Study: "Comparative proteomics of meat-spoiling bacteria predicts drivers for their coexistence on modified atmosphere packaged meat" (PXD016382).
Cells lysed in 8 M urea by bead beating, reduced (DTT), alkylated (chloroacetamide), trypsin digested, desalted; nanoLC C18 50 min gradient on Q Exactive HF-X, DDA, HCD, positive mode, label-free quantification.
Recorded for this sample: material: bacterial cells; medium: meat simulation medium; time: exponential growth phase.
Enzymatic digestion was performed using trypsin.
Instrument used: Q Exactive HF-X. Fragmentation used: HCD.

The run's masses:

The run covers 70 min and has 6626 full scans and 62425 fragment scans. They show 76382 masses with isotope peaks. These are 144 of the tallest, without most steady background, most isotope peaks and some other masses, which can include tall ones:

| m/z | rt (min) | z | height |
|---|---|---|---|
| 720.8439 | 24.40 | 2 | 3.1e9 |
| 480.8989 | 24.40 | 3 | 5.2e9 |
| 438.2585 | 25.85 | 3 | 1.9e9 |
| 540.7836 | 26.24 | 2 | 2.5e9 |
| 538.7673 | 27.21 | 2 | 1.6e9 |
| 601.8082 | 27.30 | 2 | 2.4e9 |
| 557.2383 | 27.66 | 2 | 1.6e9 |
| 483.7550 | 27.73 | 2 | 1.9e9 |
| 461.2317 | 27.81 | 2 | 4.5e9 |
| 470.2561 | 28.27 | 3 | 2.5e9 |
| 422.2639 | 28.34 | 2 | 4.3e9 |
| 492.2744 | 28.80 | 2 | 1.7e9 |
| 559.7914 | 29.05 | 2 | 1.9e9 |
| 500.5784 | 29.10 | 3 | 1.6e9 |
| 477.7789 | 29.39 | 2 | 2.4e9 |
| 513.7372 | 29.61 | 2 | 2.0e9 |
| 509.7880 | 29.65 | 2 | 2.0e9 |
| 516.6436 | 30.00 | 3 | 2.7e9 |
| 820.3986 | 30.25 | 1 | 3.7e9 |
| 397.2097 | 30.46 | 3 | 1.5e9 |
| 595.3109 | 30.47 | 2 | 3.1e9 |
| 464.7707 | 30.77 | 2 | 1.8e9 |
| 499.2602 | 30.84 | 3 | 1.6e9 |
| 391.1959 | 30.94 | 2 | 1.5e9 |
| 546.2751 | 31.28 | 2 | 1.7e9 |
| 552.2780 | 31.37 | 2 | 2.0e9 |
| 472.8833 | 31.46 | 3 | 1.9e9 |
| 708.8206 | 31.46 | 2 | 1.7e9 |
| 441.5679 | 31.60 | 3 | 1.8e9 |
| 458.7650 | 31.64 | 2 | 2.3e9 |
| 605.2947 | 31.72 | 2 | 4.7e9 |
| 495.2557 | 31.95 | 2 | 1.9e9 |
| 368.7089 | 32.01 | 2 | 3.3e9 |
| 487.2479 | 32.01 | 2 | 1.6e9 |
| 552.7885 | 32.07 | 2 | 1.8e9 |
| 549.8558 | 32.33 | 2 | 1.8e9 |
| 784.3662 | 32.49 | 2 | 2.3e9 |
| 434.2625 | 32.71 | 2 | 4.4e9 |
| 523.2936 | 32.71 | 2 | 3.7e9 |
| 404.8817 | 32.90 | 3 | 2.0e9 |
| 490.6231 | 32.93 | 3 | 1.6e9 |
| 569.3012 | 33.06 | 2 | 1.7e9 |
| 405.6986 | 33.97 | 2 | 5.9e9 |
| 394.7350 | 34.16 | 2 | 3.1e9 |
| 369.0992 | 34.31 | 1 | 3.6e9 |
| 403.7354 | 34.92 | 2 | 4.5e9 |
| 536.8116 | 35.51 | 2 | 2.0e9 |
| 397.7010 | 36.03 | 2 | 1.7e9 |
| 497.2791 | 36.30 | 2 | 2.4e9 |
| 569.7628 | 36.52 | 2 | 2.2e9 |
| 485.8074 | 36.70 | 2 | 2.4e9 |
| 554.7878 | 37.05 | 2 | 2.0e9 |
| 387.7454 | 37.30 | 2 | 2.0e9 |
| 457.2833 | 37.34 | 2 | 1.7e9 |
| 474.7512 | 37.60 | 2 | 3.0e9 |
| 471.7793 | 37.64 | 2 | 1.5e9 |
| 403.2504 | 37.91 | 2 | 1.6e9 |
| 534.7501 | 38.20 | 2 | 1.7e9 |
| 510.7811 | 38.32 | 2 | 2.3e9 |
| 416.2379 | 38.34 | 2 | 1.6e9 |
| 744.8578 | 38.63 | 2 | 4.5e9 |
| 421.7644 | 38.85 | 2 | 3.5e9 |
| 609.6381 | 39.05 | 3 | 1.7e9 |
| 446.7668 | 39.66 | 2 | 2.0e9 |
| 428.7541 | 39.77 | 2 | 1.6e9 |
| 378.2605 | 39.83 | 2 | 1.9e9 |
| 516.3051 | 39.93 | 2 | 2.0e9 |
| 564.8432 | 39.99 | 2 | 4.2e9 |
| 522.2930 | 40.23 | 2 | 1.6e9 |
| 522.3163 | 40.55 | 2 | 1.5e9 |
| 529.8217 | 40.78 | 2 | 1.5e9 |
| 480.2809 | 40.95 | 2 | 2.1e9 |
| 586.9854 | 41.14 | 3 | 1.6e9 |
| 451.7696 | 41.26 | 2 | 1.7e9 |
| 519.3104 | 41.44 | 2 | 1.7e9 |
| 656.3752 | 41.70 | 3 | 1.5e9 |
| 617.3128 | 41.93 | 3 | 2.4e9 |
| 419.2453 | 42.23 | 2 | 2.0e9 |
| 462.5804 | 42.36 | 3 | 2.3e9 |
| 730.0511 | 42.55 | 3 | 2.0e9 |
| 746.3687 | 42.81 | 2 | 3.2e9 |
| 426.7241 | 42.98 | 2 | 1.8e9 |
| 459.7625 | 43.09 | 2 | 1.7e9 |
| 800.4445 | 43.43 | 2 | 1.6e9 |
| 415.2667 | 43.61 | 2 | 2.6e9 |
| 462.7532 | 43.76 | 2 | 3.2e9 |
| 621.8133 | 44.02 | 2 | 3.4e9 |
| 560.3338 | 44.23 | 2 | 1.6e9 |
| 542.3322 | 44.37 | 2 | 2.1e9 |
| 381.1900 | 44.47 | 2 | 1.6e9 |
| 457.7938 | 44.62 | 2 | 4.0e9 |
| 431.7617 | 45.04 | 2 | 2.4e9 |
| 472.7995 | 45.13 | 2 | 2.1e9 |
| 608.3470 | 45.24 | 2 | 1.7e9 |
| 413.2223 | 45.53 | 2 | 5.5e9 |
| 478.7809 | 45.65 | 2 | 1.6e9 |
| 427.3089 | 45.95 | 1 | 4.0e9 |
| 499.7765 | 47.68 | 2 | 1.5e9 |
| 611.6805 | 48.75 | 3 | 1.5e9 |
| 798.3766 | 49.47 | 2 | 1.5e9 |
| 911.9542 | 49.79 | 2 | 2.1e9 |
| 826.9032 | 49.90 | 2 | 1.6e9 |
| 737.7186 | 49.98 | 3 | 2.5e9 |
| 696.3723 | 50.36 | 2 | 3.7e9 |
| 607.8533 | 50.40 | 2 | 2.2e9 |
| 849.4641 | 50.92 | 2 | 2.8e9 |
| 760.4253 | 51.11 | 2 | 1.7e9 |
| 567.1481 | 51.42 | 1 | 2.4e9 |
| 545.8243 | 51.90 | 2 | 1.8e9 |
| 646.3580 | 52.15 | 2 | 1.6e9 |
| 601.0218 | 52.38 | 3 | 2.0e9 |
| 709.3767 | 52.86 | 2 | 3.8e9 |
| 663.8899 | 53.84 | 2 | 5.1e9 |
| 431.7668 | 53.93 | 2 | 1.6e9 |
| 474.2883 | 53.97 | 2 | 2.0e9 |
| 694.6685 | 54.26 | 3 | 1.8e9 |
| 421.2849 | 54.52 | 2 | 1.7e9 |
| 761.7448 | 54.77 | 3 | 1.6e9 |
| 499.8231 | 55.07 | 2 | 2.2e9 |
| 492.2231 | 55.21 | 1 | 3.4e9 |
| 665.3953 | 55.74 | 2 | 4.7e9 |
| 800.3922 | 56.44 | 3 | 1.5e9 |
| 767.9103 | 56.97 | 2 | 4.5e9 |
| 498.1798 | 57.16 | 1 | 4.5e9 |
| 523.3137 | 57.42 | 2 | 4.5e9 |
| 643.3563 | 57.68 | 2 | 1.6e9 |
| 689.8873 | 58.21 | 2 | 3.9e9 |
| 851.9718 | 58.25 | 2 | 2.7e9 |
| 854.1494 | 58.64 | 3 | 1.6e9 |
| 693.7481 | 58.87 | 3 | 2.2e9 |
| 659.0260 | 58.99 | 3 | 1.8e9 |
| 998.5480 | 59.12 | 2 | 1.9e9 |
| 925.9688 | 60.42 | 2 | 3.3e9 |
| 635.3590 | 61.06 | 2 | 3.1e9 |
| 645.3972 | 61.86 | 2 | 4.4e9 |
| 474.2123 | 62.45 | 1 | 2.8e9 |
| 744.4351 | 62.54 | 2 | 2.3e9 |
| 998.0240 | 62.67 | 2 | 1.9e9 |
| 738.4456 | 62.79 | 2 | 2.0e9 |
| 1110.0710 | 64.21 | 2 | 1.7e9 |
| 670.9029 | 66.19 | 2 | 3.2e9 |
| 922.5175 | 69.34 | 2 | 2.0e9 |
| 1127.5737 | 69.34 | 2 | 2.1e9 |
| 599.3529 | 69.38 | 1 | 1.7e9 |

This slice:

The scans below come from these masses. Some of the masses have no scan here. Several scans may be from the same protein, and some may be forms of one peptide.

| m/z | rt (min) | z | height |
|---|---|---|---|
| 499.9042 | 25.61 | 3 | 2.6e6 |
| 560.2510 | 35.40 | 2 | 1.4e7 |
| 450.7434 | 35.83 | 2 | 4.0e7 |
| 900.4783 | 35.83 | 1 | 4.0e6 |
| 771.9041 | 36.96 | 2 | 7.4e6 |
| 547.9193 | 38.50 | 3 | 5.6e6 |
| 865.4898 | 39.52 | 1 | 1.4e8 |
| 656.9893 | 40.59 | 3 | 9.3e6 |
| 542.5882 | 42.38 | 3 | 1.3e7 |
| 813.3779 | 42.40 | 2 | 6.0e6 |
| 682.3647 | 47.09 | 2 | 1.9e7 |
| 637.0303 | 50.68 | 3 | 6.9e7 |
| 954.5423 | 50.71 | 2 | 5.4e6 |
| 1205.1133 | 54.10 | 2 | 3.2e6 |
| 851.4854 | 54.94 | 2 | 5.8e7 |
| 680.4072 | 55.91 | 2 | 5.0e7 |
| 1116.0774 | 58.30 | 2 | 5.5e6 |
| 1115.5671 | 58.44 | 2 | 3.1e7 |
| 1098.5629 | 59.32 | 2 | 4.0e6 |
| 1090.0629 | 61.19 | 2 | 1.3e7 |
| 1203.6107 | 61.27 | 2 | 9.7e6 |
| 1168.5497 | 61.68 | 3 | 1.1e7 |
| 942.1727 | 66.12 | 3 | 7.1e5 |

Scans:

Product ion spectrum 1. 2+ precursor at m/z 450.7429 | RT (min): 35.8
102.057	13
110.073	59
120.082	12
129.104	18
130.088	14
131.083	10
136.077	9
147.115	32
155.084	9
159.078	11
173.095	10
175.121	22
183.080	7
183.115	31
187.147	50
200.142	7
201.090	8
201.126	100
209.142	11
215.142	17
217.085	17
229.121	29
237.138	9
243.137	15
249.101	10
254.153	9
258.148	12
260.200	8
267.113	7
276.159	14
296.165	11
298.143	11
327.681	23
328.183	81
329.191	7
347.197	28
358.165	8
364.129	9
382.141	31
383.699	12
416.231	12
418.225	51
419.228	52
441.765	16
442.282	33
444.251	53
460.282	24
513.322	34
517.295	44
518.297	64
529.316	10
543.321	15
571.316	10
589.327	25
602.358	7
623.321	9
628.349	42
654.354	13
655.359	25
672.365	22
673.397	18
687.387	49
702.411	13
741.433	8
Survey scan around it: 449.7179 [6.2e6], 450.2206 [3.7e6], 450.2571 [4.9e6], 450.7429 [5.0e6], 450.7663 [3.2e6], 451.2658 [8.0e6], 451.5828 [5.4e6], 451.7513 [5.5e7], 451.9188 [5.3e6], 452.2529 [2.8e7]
Fragment assignments: 102.057 is Imm-E, 129.104 is y1-H2O, 130.088 is y1-NH3, 147.115 is y1, 201.126 is a2, 229.121 is b2, 258.148 is y2-H2O, 276.159 is y2, 298.143 is internal-PAE, 327.681 is y6-H2O(2+), 347.197 is y3, 358.165 is b3, 444.251 is y4, 543.321 is y5, 654.354 is y6-H2O, 672.365 is y6
Interpretation: DLEVPAEK (99%)
Source protein: acetyl-CoA C-acetyltransferase (RAK27_11095, A0AAW9K0D9)

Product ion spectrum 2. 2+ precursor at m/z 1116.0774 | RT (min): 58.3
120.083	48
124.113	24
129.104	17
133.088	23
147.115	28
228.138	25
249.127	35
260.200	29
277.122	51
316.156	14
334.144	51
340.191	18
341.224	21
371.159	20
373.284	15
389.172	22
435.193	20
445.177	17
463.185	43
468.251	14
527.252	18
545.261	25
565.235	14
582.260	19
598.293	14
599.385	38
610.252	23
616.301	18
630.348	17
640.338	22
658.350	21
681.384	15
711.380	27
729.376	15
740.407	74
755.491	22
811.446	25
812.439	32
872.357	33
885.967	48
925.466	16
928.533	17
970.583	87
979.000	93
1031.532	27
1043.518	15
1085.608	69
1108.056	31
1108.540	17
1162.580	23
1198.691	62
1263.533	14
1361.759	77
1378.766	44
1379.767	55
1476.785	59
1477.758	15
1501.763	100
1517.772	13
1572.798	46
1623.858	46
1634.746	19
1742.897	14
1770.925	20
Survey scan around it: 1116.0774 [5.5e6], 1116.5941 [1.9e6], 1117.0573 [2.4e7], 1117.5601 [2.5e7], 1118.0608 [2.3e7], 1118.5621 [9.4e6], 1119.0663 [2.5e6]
Fragment assignments: 129.104 is y1-H2O, 147.115 is y1, 316.156 is internal-SEV, 340.191 is internal-PEI, 341.224 is internal-VGIA, 371.159 is b4-H2O, 389.172 is b4, 527.252 is b6-H2O, 545.261 is b6, 640.338 is b7-H2O, 658.350 is b7, 711.380 is b8-H2O, 740.407 is y6, 811.446 is y7, 1031.532 is y9, 1162.580 is y10, 1501.763 is y13, 1572.798 is y14, 1742.897 is y16
Interpretation: ATSEVGIAPEIMGYAPYYAVK isolated at M+1 (99%)
Source protein: acetyl-CoA C-acetyltransferase (RAK27_11095, A0AAW9K0D9)

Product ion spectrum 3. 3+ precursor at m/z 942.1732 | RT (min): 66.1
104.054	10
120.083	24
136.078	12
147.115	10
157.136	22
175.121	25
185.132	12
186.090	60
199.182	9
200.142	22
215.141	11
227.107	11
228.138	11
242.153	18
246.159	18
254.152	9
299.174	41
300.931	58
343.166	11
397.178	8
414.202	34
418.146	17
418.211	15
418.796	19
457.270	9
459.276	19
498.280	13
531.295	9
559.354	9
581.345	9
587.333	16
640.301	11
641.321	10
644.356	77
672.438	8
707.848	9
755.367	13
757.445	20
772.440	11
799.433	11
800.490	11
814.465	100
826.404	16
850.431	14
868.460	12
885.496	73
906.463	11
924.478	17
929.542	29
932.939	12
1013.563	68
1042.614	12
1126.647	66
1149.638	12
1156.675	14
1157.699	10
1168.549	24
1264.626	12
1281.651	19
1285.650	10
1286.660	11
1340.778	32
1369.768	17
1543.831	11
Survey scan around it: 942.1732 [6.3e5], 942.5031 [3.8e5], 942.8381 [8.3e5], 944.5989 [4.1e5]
Fragment assignments: 120.083 is Imm-F, 175.121 is y1, 186.090 is b2, 200.142 is internal-NI-CO, 227.107 is internal-PE, 228.138 is internal-NI, 242.153 is internal-LQ, 246.159 is y2, 299.174 is b3, 343.166 is internal-NID, 397.178 is b4-NH3, 414.202 is b4, 418.211 is internal-FGNV, 459.276 is y4, 587.333 is y5, 640.301 is b6, 644.356 is y6, 757.445 is y7, 772.440 is y15(2+), 814.465 is y8, 826.404 is b8, 885.496 is y9, 1013.563 is y10, 1126.647 is y11, 1168.549 is b11, 1264.626 is b12-NH3, 1281.651 is b12
Interpretation: ANIDPESVDQVIFGNVLQAGLGQNVAR (99%)
Source protein: acetyl-CoA C-acetyltransferase (RAK27_11095, A0AAW9K0D9)

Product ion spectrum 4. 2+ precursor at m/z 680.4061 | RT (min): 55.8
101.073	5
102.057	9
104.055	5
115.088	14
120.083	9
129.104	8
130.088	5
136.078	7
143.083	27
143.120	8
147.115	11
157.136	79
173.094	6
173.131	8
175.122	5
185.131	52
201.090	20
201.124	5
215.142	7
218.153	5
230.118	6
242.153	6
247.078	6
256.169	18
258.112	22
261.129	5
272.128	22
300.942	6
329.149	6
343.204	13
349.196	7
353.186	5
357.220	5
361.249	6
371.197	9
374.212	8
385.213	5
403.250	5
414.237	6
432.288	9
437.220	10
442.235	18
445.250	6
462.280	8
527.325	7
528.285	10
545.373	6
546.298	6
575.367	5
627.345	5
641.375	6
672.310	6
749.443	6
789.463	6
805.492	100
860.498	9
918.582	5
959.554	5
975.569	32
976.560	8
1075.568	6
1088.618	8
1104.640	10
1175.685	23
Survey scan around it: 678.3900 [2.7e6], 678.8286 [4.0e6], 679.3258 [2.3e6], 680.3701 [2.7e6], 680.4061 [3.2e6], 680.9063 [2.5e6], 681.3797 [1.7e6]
Fragment assignments: 102.057 is Imm-E, 129.104 is y1-H2O, 130.088 is y1-NH3, 136.078 is Imm-Y, 147.115 is y1, 157.136 is a2, 173.094 is internal-AT, 185.131 is b2, 201.090 is internal-AE, 215.142 is internal-TI, 256.169 is b3, 258.112 is internal-AEG, 261.129 is internal-PY, 357.220 is a4, 361.249 is y3, 371.197 is internal-IAEG, 374.212 is internal-IPY, 385.213 is b4, 403.250 is y7(2+), 414.237 is a5, 432.288 is y4, 442.235 is b5, 445.250 is internal-PYLA, 545.373 is y5, 546.298 is internal-PYLAT, 805.492 is y7, 918.582 is y8, 1104.640 is y10, 1175.685 is y11
Interpretation: AIAEGIPYLATIK (99%)
Source protein: acetyl-CoA C-acetyltransferase (RAK27_11095, A0AAW9K0D9)

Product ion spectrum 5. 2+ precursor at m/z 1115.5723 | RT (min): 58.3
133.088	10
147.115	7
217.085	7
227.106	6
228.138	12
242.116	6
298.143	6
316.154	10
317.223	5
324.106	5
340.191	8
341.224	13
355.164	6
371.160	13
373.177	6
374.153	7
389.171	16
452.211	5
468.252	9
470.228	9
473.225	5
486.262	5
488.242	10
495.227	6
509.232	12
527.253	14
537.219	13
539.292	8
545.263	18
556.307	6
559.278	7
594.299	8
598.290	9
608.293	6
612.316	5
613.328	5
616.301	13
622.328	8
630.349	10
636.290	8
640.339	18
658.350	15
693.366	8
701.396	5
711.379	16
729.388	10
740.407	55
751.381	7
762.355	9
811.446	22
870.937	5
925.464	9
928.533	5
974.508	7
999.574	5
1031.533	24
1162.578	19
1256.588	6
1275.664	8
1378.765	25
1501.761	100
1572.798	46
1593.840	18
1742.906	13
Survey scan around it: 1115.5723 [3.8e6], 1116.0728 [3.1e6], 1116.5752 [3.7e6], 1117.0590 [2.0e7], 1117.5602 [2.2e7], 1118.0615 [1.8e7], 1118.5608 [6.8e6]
Fragment assignments: 147.115 is y1, 217.085 is internal-SE, 227.106 is internal-PE, 242.116 is b3-H2O, 298.143 is internal-APE, 316.154 is internal-SEV, 317.223 is y3, 340.191 is internal-PEI, 341.224 is internal-VGIA, 371.160 is b4-H2O, 373.177 is internal-SEVG, 389.171 is b4, 470.228 is b5-H2O, 488.242 is b5, 495.227 is internal-YAPY, 527.253 is b6-H2O, 545.263 is b6, 594.299 is internal-PYYAV, 640.339 is b7-H2O, 658.350 is b7, 701.396 is a8, 711.379 is b8-H2O, 729.388 is b8, 740.407 is y6, 751.381 is y13(2+), 811.446 is y7, 974.508 is y8, 1031.533 is y9, 1162.578 is y10, 1275.664 is y11, 1501.761 is y13, 1572.798 is y14, 1742.906 is y16
Interpretation: ATSEVGIAPEIMGYAPYYAVK (99%)
Source protein: acetyl-CoA C-acetyltransferase (RAK27_11095, A0AAW9K0D9)

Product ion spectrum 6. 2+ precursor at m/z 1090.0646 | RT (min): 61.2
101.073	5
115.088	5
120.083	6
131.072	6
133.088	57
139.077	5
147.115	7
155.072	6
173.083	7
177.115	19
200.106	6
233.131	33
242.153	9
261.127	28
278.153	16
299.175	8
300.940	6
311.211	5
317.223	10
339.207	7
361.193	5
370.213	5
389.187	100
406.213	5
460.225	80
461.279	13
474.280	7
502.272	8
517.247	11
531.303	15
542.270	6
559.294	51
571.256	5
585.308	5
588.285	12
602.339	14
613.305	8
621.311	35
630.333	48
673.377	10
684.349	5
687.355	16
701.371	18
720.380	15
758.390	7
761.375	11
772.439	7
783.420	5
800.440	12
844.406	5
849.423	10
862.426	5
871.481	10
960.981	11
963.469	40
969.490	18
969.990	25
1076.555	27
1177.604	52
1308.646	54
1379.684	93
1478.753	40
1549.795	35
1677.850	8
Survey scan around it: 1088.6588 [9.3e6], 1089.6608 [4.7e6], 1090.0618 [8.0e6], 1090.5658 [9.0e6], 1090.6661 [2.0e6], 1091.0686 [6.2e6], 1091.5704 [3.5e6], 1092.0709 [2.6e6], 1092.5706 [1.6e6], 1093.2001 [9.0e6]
Fragment assignments: 101.073 is a2, 147.115 is y1, 200.106 is internal-QA, 233.131 is internal-PY-CO, 242.153 is b3, 261.127 is internal-PY, 299.175 is internal-QAV, 311.211 is a4, 317.223 is y3, 339.207 is b4, 370.213 is internal-QAVA, 389.187 is internal-PYQ, 460.225 is internal-PYQA, 461.279 is y5, 474.280 is a5, 502.272 is b5, 559.294 is internal-PYQAV, 602.339 is a6, 613.305 is b6-NH3, 621.311 is y6, 630.333 is b6, 673.377 is a7, 684.349 is b7-NH3, 701.371 is b7, 720.380 is y7, 783.420 is b8-NH3, 800.440 is b8, 849.423 is y8, 871.481 is b9, 960.981 is y18-NH3(2+), 963.469 is y9, 969.490 is y18(2+), 969.990 is y18(2+) isotope, 1076.555 is y10, 1177.604 is y11, 1308.646 is y12, 1379.684 is y13, 1478.753 is y14, 1549.795 is y15, 1677.850 is y16
Interpretation: AGIPYQAVAMTINEVC[Carbamidomethyl]GSGLK (99%)
Source protein: acetyl-CoA C-acetyltransferase (RAK27_11095, A0AAW9K0D9)

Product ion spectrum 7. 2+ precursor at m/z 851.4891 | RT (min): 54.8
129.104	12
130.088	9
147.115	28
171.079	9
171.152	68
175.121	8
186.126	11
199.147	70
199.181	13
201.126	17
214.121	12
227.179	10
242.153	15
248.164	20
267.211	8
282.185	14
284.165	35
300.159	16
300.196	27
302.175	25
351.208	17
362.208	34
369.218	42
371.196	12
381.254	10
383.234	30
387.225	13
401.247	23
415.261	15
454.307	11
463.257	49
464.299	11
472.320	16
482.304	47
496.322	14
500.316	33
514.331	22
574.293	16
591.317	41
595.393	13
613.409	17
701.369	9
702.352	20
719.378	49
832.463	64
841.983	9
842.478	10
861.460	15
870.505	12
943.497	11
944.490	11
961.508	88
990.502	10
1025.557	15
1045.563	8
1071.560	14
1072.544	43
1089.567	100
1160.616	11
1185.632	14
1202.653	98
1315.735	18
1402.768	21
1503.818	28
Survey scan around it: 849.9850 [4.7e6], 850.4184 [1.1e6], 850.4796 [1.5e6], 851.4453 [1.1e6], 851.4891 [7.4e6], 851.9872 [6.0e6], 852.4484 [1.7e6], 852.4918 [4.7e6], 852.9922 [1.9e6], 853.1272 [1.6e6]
Fragment assignments: 129.104 is y1-H2O, 130.088 is y1-NH3, 147.115 is y1, 171.152 is a2, 199.147 is b2, 201.126 is internal-VT, 227.179 is internal-LL, 242.153 is internal-LQ, 248.164 is y2, 282.185 is b3-H2O, 284.165 is internal-TSL-H2O, 300.196 is b3, 302.175 is internal-TSL, 362.208 is y3, 369.218 is b4-H2O, 371.196 is internal-LQE, 387.225 is b4, 401.247 is internal-VTSL, 415.261 is internal-TSLL, 463.257 is y4, 472.320 is a5, 482.304 is b5-H2O, 500.316 is b5, 574.293 is y5-NH3, 591.317 is y5, 595.393 is b6-H2O, 701.369 is y6-H2O, 702.352 is y6-NH3, 719.378 is y6, 832.463 is y7, 842.478 is prec-H2O(2+), 870.505 is b8, 943.497 is y8-H2O, 944.490 is y8-NH3, 961.508 is y8, 1071.560 is y9-H2O, 1072.544 is y9-NH3, 1089.567 is y9, 1185.632 is y10-NH3, 1202.653 is y10, 1315.735 is y11, 1402.768 is y12, 1503.818 is y13
Interpretation: VVTSLLQELQQTNTK (90%)
Source protein: acetyl-CoA C-acetyltransferase (RAK27_11095, A0AAW9K0D9)

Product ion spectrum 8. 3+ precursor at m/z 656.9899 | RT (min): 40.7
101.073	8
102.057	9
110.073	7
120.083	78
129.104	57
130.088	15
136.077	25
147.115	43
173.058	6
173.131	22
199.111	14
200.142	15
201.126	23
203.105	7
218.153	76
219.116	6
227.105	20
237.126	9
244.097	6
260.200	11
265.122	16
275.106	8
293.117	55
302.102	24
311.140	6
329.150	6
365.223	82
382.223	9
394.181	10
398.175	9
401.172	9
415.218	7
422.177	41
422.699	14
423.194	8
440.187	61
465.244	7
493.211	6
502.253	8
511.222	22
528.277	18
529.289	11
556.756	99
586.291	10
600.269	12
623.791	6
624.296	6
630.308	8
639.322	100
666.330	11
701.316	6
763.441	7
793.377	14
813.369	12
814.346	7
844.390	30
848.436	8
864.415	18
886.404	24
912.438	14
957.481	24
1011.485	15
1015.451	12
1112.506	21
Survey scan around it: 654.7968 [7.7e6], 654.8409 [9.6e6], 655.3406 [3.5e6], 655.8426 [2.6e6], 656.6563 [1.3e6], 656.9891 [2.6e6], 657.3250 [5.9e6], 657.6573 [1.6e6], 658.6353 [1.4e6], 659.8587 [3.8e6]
Fragment assignments: 101.073 is Imm-Q, 102.057 is Imm-E, 110.073 is Imm-H, 120.083 is Imm-F, 129.104 is y1-H2O, 130.088 is y1-NH3, 136.077 is Imm-Y, 147.115 is y1, 415.218 is y3, 422.699 is b7(2+), 502.253 is y4, 630.308 is y5, 793.377 is y6, 844.390 is b7, 864.415 is y7, 957.481 is b8, 1011.485 is y8
Interpretation: VSREEQDLFAYQSHMK isolated at M+1 (99%)
Source protein: acetyl-CoA C-acetyltransferase (RAK27_11095, A0AAW9K0D9)

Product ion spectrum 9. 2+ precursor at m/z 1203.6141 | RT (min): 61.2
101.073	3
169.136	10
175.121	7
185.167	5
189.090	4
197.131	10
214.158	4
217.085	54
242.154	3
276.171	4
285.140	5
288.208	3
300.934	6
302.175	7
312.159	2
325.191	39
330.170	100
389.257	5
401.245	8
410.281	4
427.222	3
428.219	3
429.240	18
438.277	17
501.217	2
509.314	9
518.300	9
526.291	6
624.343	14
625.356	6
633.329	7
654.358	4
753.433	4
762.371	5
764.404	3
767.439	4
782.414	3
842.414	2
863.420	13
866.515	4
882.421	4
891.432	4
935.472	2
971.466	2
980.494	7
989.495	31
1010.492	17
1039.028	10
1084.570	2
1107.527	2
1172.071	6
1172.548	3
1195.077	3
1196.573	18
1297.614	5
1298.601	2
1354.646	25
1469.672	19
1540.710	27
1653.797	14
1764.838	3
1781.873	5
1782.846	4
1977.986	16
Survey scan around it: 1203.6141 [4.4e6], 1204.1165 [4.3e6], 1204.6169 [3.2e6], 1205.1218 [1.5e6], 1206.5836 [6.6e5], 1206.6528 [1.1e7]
Fragment assignments: 101.073 is Imm-Q, 169.136 is internal-VP-CO, 175.121 is y1, 189.090 is a2, 197.131 is internal-VP, 214.158 is internal-QL-CO, 217.085 is b2, 242.154 is internal-QL, 288.208 is y2, 302.175 is a3, 312.159 is b3-H2O, 325.191 is internal-PVQ, 330.170 is b3, 389.257 is y3, 401.245 is a4, 428.219 is internal-QLAD, 429.240 is b4, 438.277 is internal-PVQL, 509.314 is internal-PVQLA, 518.300 is y4, 526.291 is b5, 624.343 is internal-PVQLAD, 633.329 is y5, 762.371 is y6, 863.420 is y7, 866.515 is b8, 882.421 is y15-H2O(2+), 891.432 is y15(2+), 980.494 is y17-H2O(2+), 989.495 is y17(2+), 1010.492 is y8, 1039.028 is y18(2+), 1196.573 is y9, 1297.614 is y10, 1354.646 is y11, 1469.672 is y12, 1540.710 is y13, 1653.797 is y14, 1764.838 is y15-NH3, 1977.986 is y17
Interpretation: SEIVPVQLADGTWFTEDETIR (99%)
Source protein: acetyl-CoA C-acetyltransferase (RAK27_11095, A0AAW9K0D9)

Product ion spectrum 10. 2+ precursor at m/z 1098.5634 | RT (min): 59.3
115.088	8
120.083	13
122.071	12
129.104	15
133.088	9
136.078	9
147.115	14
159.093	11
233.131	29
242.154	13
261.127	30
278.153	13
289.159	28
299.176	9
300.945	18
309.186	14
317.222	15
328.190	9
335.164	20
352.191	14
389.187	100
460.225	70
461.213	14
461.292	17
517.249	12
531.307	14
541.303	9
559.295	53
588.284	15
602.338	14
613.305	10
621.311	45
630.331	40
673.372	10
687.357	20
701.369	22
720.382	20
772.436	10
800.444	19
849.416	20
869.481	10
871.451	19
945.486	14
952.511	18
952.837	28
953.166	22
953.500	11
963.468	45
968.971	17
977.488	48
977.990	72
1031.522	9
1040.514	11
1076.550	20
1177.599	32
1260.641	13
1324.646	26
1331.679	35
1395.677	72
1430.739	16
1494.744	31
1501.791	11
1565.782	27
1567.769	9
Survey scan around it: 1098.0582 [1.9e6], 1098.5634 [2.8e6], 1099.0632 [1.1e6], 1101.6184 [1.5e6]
Fragment assignments: 129.104 is y1-H2O, 136.078 is Imm-Y, 147.115 is y1, 242.154 is b3, 299.176 is internal-QAV, 317.222 is y3, 389.187 is internal-PYQ, 460.225 is internal-PYQA, 559.295 is internal-PYQAV, 602.338 is a6, 613.305 is b6-NH3, 621.311 is y6, 630.331 is b6, 673.372 is a7, 701.369 is b7, 720.382 is y7, 800.444 is b8, 849.416 is y8, 945.486 is y18-CH4SO(2+), 963.468 is y9, 968.971 is y18-NH3(2+), 977.488 is y18(2+), 977.990 is y18(2+) isotope, 1076.550 is y10, 1177.599 is y11, 1260.641 is y12-CH4SO, 1324.646 is y12, 1331.679 is y13-CH4SO, 1395.677 is y13, 1430.739 is y14-CH4SO, 1494.744 is y14, 1501.791 is y15-CH4SO, 1565.782 is y15
Interpretation: AGIPYQAVAM[Oxidation]TINEVC[Carbamidomethyl]GSGLK isolated at M+1 (99%)
Source protein: acetyl-CoA C-acetyltransferase (RAK27_11095, A0AAW9K0D9)

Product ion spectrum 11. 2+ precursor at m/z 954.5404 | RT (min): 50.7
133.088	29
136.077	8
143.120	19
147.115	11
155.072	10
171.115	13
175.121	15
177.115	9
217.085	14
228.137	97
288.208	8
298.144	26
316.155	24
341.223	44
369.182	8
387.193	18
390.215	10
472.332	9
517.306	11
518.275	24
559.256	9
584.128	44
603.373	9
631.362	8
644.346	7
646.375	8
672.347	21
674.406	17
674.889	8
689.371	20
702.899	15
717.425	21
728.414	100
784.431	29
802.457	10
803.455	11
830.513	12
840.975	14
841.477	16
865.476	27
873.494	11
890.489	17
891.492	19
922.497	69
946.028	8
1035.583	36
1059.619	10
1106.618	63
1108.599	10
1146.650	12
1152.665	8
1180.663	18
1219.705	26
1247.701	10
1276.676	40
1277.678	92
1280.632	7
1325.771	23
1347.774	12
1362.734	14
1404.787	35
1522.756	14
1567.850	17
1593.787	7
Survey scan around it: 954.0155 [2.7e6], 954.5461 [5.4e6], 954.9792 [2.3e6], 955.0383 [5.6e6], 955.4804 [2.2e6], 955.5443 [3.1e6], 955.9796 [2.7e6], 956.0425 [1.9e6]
Fragment assignments: 136.077 is Imm-Y, 143.120 is internal-LG-CO, 171.115 is internal-LG, 175.121 is y1, 228.137 is b2, 341.223 is b3, 390.215 is y4, 518.275 is y6, 631.362 is y7, 672.347 is b7-NH3, 689.371 is b7, 702.899 is y16(2+), 728.414 is y8, 784.431 is y17(2+), 802.457 is b8, 803.455 is b17(2+), 840.975 is y18(2+), 841.477 is y18(2+) isotope, 865.476 is y9, 873.494 is b9, 922.497 is y10, 946.028 is prec-NH3(2+), 1035.583 is y11, 1106.618 is y12, 1152.665 is a12, 1180.663 is b12, 1219.705 is y13, 1347.774 is y15, 1404.787 is y16, 1567.850 is y17
Interpretation: LNIYGGAIALGHPIGASGAR (99%)
Source protein: acetyl-CoA C-acetyltransferase (RAK27_11095, A0AAW9K0D9)
Probable co-eluting peptide: DSIAC[Carbamidomethyl]DTSTQLSLEQIK, charge 2, m/z 954.97; its peaks: 147.115 is y1, 316.155 is b3, 387.193 is b4, 517.306 is y4, 717.425 is y6, 830.513 is y7, 1059.619 is y9, 1146.650 is y10, 1247.701 is y11, 1362.734 is y12, 1522.756 is y13

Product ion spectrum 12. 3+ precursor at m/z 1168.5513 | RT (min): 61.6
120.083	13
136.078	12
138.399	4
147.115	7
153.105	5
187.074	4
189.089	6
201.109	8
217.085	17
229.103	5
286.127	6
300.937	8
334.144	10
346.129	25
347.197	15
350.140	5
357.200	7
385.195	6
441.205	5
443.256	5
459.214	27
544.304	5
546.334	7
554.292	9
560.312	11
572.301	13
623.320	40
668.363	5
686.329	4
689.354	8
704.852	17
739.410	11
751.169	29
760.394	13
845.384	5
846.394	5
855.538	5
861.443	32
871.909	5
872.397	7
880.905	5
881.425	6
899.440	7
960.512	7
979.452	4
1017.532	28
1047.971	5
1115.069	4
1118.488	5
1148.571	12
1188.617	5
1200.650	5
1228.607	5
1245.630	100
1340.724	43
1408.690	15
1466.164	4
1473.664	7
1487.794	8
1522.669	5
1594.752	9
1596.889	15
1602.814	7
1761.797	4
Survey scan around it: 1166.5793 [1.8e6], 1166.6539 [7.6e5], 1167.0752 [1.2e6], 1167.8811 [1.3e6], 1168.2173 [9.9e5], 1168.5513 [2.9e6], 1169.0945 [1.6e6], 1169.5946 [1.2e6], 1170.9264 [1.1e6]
Fragment assignments: 120.083 is Imm-F, 136.078 is Imm-Y, 147.115 is y1, 187.074 is internal-DA, 189.089 is a2, 201.109 is internal-PM-CO, 217.085 is b2, 229.103 is internal-PM, 286.127 is internal-PMG, 334.144 is internal-DAF, 346.129 is b3, 347.197 is y3, 350.140 is internal-GEY, 385.195 is internal-PMGV, 441.205 is b4-H2O, 459.214 is b4, 544.304 is a5, 554.292 is b5-H2O, 560.312 is y5, 572.301 is b5, 623.320 is y12(2+), 689.354 is y6, 704.852 is y13(2+), 760.394 is y7, 845.384 is b15(2+), 861.443 is y8, 872.397 is b16-NH3(2+), 880.905 is b16(2+), 960.512 is y9, 1017.532 is y10, 1148.571 is y11, 1228.607 is y12-NH3, 1245.630 is y12, 1408.690 is y13, 1594.752 is y15
Interpretation: SEELINSMFHDGLTDAFGEYPMGVTAENVAEK isolated at M+2 (95%)
Source protein: acetyl-CoA C-acetyltransferase (RAK27_11095, A0AAW9K0D9)

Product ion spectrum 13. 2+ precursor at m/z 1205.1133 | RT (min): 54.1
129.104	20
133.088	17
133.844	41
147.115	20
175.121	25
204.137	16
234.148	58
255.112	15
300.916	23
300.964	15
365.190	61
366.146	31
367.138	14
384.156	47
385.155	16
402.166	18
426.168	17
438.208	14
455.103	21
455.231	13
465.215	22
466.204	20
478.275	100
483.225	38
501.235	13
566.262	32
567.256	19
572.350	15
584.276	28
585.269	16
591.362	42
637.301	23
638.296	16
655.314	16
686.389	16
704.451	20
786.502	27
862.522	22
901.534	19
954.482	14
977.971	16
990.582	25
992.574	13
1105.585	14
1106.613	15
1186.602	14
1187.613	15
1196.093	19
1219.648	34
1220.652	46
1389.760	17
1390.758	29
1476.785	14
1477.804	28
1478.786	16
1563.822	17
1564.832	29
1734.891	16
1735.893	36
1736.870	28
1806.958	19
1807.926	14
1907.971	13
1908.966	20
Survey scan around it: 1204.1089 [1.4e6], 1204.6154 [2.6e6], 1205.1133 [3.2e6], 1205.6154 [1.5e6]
Fragment assignments: 129.104 is y1-H2O, 147.115 is y1, 234.148 is y2, 365.190 is y3, 384.156 is b4-H2O, 402.166 is b4, 478.275 is y4, 483.225 is b5-H2O, 501.235 is b5, 584.276 is b6-H2O, 591.362 is y5, 655.314 is b7-H2O, 704.451 is y6, 862.522 is y8, 990.582 is y10, 1219.648 is y12, 1220.652 is y12 isotope, 1389.760 is y14, 1390.758 is y14 isotope, 1476.785 is y15, 1563.822 is y16, 1564.832 is y16 isotope, 1734.891 is y18, 1735.893 is y18 isotope
Interpretation: ENGTVTAGNSSGINDGASALILMSK isolated at M+2 (75%); ENGTVTAGN[Deamidated]SSGINDGASALILMSK isolated at M+1 (20%)
A deamidated peptide is hard to tell from a heavier isotope of the unmodified one.
Source protein: acetyl-CoA C-acetyltransferase (RAK27_11095, A0AAW9K0D9)

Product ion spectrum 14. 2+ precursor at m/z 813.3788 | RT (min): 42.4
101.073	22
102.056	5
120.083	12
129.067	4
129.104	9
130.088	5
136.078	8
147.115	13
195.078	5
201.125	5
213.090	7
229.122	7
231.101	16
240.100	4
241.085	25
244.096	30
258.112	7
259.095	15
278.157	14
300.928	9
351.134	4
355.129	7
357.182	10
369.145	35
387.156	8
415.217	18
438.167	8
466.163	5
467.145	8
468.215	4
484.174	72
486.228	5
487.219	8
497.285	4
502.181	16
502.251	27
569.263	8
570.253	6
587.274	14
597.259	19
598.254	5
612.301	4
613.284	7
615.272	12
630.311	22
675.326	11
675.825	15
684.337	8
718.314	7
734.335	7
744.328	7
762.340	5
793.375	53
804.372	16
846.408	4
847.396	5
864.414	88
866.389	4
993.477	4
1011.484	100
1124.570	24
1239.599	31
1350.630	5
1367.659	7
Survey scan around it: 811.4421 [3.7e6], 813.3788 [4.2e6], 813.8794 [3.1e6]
Fragment assignments: 101.073 is Imm-Q, 102.056 is a1, 120.083 is Imm-F, 129.104 is y1-H2O, 130.088 is y1-NH3, 136.078 is Imm-Y, 147.115 is y1, 201.125 is internal-DL-CO, 229.122 is internal-DL, 231.101 is a2, 240.100 is internal-EQ-H2O, 241.085 is b2-H2O, 244.096 is internal-QD, 258.112 is internal-EQ, 259.095 is b2, 278.157 is y2, 357.182 is internal-QDL, 369.145 is b3-H2O, 387.156 is b3, 415.217 is y3, 484.174 is b4-H2O, 486.228 is internal-EQDL, 502.181 is b4, 502.251 is y4, 587.274 is a5, 597.259 is b5-H2O, 612.301 is y5-H2O, 613.284 is y5-NH3, 615.272 is b5, 630.311 is y5, 675.326 is y11-H2O(2+), 675.825 is y11-NH3(2+), 684.337 is y11(2+), 744.328 is b6-H2O, 762.340 is b6, 793.375 is y6, 804.372 is prec-H2O(2+), 846.408 is y7-H2O, 864.414 is y7, 993.477 is y8-H2O, 1011.484 is y8, 1124.570 is y9, 1239.599 is y10, 1350.630 is y11-NH3, 1367.659 is y11
Interpretation: EEQDLFAYQSHMK (99%)
Source protein: acetyl-CoA C-acetyltransferase (RAK27_11095, A0AAW9K0D9)

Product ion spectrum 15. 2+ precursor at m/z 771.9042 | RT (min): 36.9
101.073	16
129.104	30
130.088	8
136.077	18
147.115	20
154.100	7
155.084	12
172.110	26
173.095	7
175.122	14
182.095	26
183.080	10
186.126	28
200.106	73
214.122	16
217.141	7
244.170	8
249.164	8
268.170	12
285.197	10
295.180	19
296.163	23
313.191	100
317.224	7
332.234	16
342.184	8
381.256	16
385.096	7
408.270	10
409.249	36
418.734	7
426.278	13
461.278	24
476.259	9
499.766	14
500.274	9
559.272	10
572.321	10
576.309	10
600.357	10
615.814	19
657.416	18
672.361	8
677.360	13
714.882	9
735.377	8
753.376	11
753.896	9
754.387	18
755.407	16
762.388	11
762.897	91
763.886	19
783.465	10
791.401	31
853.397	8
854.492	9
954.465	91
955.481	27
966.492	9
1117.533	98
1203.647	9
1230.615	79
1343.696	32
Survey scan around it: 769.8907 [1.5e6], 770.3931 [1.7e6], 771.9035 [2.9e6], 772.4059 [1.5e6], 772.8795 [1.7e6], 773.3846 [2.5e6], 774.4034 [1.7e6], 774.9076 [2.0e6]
Fragment assignments: 101.073 is Imm-Q, 129.104 is y1-H2O, 130.088 is y1-NH3, 147.115 is y1, 155.084 is internal-PG, 172.110 is a2, 182.095 is b2-H2O, 183.080 is b2-NH3, 200.106 is b2, 285.197 is a3, 295.180 is b3-H2O, 296.163 is b3-NH3, 313.191 is b3, 408.270 is b4-H2O, 409.249 is b4-NH3, 426.278 is b4, 559.272 is y5, 615.814 is y10(2+), 672.361 is y11(2+), 762.897 is prec-H2O(2+), 1117.533 is y9, 1230.615 is y10, 1343.696 is y11
Interpretation: AQIIQWFPGHM[Oxidation]AK (85%); anything else (15%)
Source protein: Ribosome biogenesis GTPase A (ylqF, A0AB35G0K2, Leuconostoc gelidum)

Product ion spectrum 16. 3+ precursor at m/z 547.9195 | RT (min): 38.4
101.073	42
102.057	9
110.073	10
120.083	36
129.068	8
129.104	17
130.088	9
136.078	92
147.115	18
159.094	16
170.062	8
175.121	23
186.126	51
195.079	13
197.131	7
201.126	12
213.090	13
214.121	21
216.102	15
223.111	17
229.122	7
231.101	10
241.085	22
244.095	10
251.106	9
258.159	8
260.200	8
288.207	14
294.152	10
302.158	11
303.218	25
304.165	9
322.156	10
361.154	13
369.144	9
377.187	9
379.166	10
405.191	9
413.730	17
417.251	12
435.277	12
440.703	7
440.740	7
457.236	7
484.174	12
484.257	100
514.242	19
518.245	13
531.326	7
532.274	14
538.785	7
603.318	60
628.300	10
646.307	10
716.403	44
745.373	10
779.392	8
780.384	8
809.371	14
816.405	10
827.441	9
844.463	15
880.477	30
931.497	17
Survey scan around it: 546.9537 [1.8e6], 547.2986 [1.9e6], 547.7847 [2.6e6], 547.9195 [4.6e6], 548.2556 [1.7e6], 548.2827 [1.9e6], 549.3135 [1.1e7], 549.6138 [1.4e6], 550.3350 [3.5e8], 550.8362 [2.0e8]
Against scan 14, the neutral mass is about 15.99 Da heavier. Shared peaks include scan 14's y1. Shifted by that mass: that scan's y2 to 294.152, y4 to 518.245, y5 to 646.307, y6 to 809.371.
Fragment assignments: 101.073 is Imm-Q, 102.057 is a1, 110.073 is Imm-H, 120.083 is Imm-F, 129.104 is y1-H2O, 130.088 is y1-NH3, 136.078 is Imm-Y, 147.115 is y1, 231.101 is a2, 241.085 is b2-H2O, 294.152 is y2, 369.144 is b3-H2O, 405.191 is y6(2+), 484.174 is b4-H2O, 514.242 is y8(2+), 518.245 is y4, 628.300 is y10(2+), 646.307 is y5, 745.373 is y6-CH4SO, 809.371 is y6, 816.405 is y7-CH4SO
Interpretation: EEQDLFAYQSHM[Oxidation]K (99%)
Source protein: acetyl-CoA C-acetyltransferase (RAK27_11095, A0AAW9K0D9)
Probable co-eluting peptide: YSQIADEIR, charge 2, m/z 547.78; its peaks: 175.121 is y1, 251.106 is b2, 288.207 is y2, 379.166 is b3, 417.251 is y3, 603.318 is y5, 716.403 is y6, 844.463 is y7, 931.497 is y8

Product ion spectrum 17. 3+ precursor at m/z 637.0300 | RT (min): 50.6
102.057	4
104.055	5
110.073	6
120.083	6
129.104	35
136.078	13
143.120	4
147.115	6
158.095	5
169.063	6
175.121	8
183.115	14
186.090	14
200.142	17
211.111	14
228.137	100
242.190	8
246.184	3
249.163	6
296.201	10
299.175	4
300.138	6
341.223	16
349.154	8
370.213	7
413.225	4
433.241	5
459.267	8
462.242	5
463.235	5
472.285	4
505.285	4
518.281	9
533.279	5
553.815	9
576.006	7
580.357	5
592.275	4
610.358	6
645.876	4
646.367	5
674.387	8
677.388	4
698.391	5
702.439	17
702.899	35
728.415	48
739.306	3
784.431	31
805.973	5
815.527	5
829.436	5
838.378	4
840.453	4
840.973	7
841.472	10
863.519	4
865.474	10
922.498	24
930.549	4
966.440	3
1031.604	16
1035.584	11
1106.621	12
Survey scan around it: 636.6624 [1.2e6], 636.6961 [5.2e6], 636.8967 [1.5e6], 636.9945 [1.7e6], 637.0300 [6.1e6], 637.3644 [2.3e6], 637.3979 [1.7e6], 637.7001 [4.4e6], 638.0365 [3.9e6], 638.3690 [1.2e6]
Fragment assignments: 110.073 is Imm-H, 136.078 is Imm-Y, 158.095 is y1-NH3, 175.121 is y1, 186.090 is internal-GGA, 200.142 is a2, 211.111 is b2-NH3, 228.137 is b2, 299.175 is internal-GGAI, 341.223 is b3, 349.154 is internal-YGGA, 433.241 is y9(2+), 518.281 is y6, 553.815 is y12(2+), 610.358 is y13(2+), 645.876 is y14(2+), 674.387 is y15(2+), 702.899 is y16(2+), 728.415 is y8, 784.431 is y17(2+), 840.973 is y18(2+), 841.472 is y18(2+) isotope, 865.474 is y9, 922.498 is y10, 1035.584 is y11, 1106.621 is y12
Interpretation: LNIYGGAIALGHPIGASGAR isolated at M+1 (99%)
Source protein: acetyl-CoA C-acetyltransferase (RAK27_11095, A0AAW9K0D9)

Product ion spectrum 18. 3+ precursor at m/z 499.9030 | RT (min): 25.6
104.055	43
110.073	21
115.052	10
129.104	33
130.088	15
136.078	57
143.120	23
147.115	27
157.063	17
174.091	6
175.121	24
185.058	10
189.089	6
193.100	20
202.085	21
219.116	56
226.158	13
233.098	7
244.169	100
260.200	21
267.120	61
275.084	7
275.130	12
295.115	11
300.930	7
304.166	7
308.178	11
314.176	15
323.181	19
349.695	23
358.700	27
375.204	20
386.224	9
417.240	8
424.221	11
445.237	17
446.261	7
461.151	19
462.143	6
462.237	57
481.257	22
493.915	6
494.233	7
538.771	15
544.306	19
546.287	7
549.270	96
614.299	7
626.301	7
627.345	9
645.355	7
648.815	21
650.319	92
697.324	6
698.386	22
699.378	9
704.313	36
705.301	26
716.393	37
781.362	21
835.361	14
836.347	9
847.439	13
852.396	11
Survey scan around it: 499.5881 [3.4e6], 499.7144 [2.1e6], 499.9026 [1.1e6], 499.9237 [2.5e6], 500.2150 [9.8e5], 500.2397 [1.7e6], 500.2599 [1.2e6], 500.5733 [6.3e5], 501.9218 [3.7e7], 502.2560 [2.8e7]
Fragment assignments: none made
Interpretation: unidentified

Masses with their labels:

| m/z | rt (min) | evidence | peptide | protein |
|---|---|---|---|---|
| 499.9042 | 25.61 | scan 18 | unknown | - |
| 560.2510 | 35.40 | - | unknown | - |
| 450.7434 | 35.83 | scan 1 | DLEVPAEK | acetyl-CoA C-acetyltransferase (A0AAW9K0D9) |
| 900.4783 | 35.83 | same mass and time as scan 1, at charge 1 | DLEVPAEK | acetyl-CoA C-acetyltransferase (A0AAW9K0D9) |
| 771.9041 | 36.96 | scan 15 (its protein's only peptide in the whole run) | AQIIQWFPGHM[Oxidation]AK | ylqF (rests on one peptide) |
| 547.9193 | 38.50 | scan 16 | EEQDLFAYQSHM[Oxidation]K | acetyl-CoA C-acetyltransferase (A0AAW9K0D9) |
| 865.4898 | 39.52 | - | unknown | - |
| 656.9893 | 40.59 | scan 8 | VSREEQDLFAYQSHMK isolated at M+1 | acetyl-CoA C-acetyltransferase (A0AAW9K0D9) |
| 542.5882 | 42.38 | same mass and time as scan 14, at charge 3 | EEQDLFAYQSHMK | acetyl-CoA C-acetyltransferase (A0AAW9K0D9) |
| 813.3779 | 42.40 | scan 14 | EEQDLFAYQSHMK | acetyl-CoA C-acetyltransferase (A0AAW9K0D9) |
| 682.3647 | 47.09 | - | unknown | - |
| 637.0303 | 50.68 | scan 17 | LNIYGGAIALGHPIGASGAR isolated at M+1 | acetyl-CoA C-acetyltransferase (A0AAW9K0D9) |
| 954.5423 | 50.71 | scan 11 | LNIYGGAIALGHPIGASGAR | acetyl-CoA C-acetyltransferase (A0AAW9K0D9) |
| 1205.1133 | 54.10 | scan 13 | ENGTVTAGNSSGINDGASALILMSK isolated at M+2 (uncertain) | acetyl-CoA C-acetyltransferase (A0AAW9K0D9) |
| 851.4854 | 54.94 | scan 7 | VVTSLLQELQQTNTK | acetyl-CoA C-acetyltransferase (A0AAW9K0D9) |
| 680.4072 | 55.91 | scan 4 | AIAEGIPYLATIK | acetyl-CoA C-acetyltransferase (A0AAW9K0D9) |
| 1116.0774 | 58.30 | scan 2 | ATSEVGIAPEIMGYAPYYAVK isolated at M+1 | acetyl-CoA C-acetyltransferase (A0AAW9K0D9) |
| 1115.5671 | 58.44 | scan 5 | ATSEVGIAPEIMGYAPYYAVK | acetyl-CoA C-acetyltransferase (A0AAW9K0D9) |
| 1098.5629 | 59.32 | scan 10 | AGIPYQAVAM[Oxidation]TINEVC[Carbamidomethyl]GSGLK isolated at M+1 | acetyl-CoA C-acetyltransferase (A0AAW9K0D9) |
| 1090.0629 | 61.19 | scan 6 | AGIPYQAVAMTINEVC[Carbamidomethyl]GSGLK | acetyl-CoA C-acetyltransferase (A0AAW9K0D9) |
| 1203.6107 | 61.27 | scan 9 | SEIVPVQLADGTWFTEDETIR | acetyl-CoA C-acetyltransferase (A0AAW9K0D9) |
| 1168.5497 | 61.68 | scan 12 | SEELINSMFHDGLTDAFGEYPMGVTAENVAEK isolated at M+2 | acetyl-CoA C-acetyltransferase (A0AAW9K0D9) |
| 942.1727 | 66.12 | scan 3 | ANIDPESVDQVIFGNVLQAGLGQNVAR | acetyl-CoA C-acetyltransferase (A0AAW9K0D9) |

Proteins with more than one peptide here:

- Scans 1, 2, 3, 4, 5, 6, 7, 8, 9, 10, 11, 12, 13, 14, 16 and 17: 12 peptides of acetyl-CoA C-acetyltransferase (RAK27_11095, A0AAW9K0D9). These scans cover residues 41-67, 73-93, 136-167, 170-185, 197-217, 234-258, 261-294 and 326-368 of its 389 residues.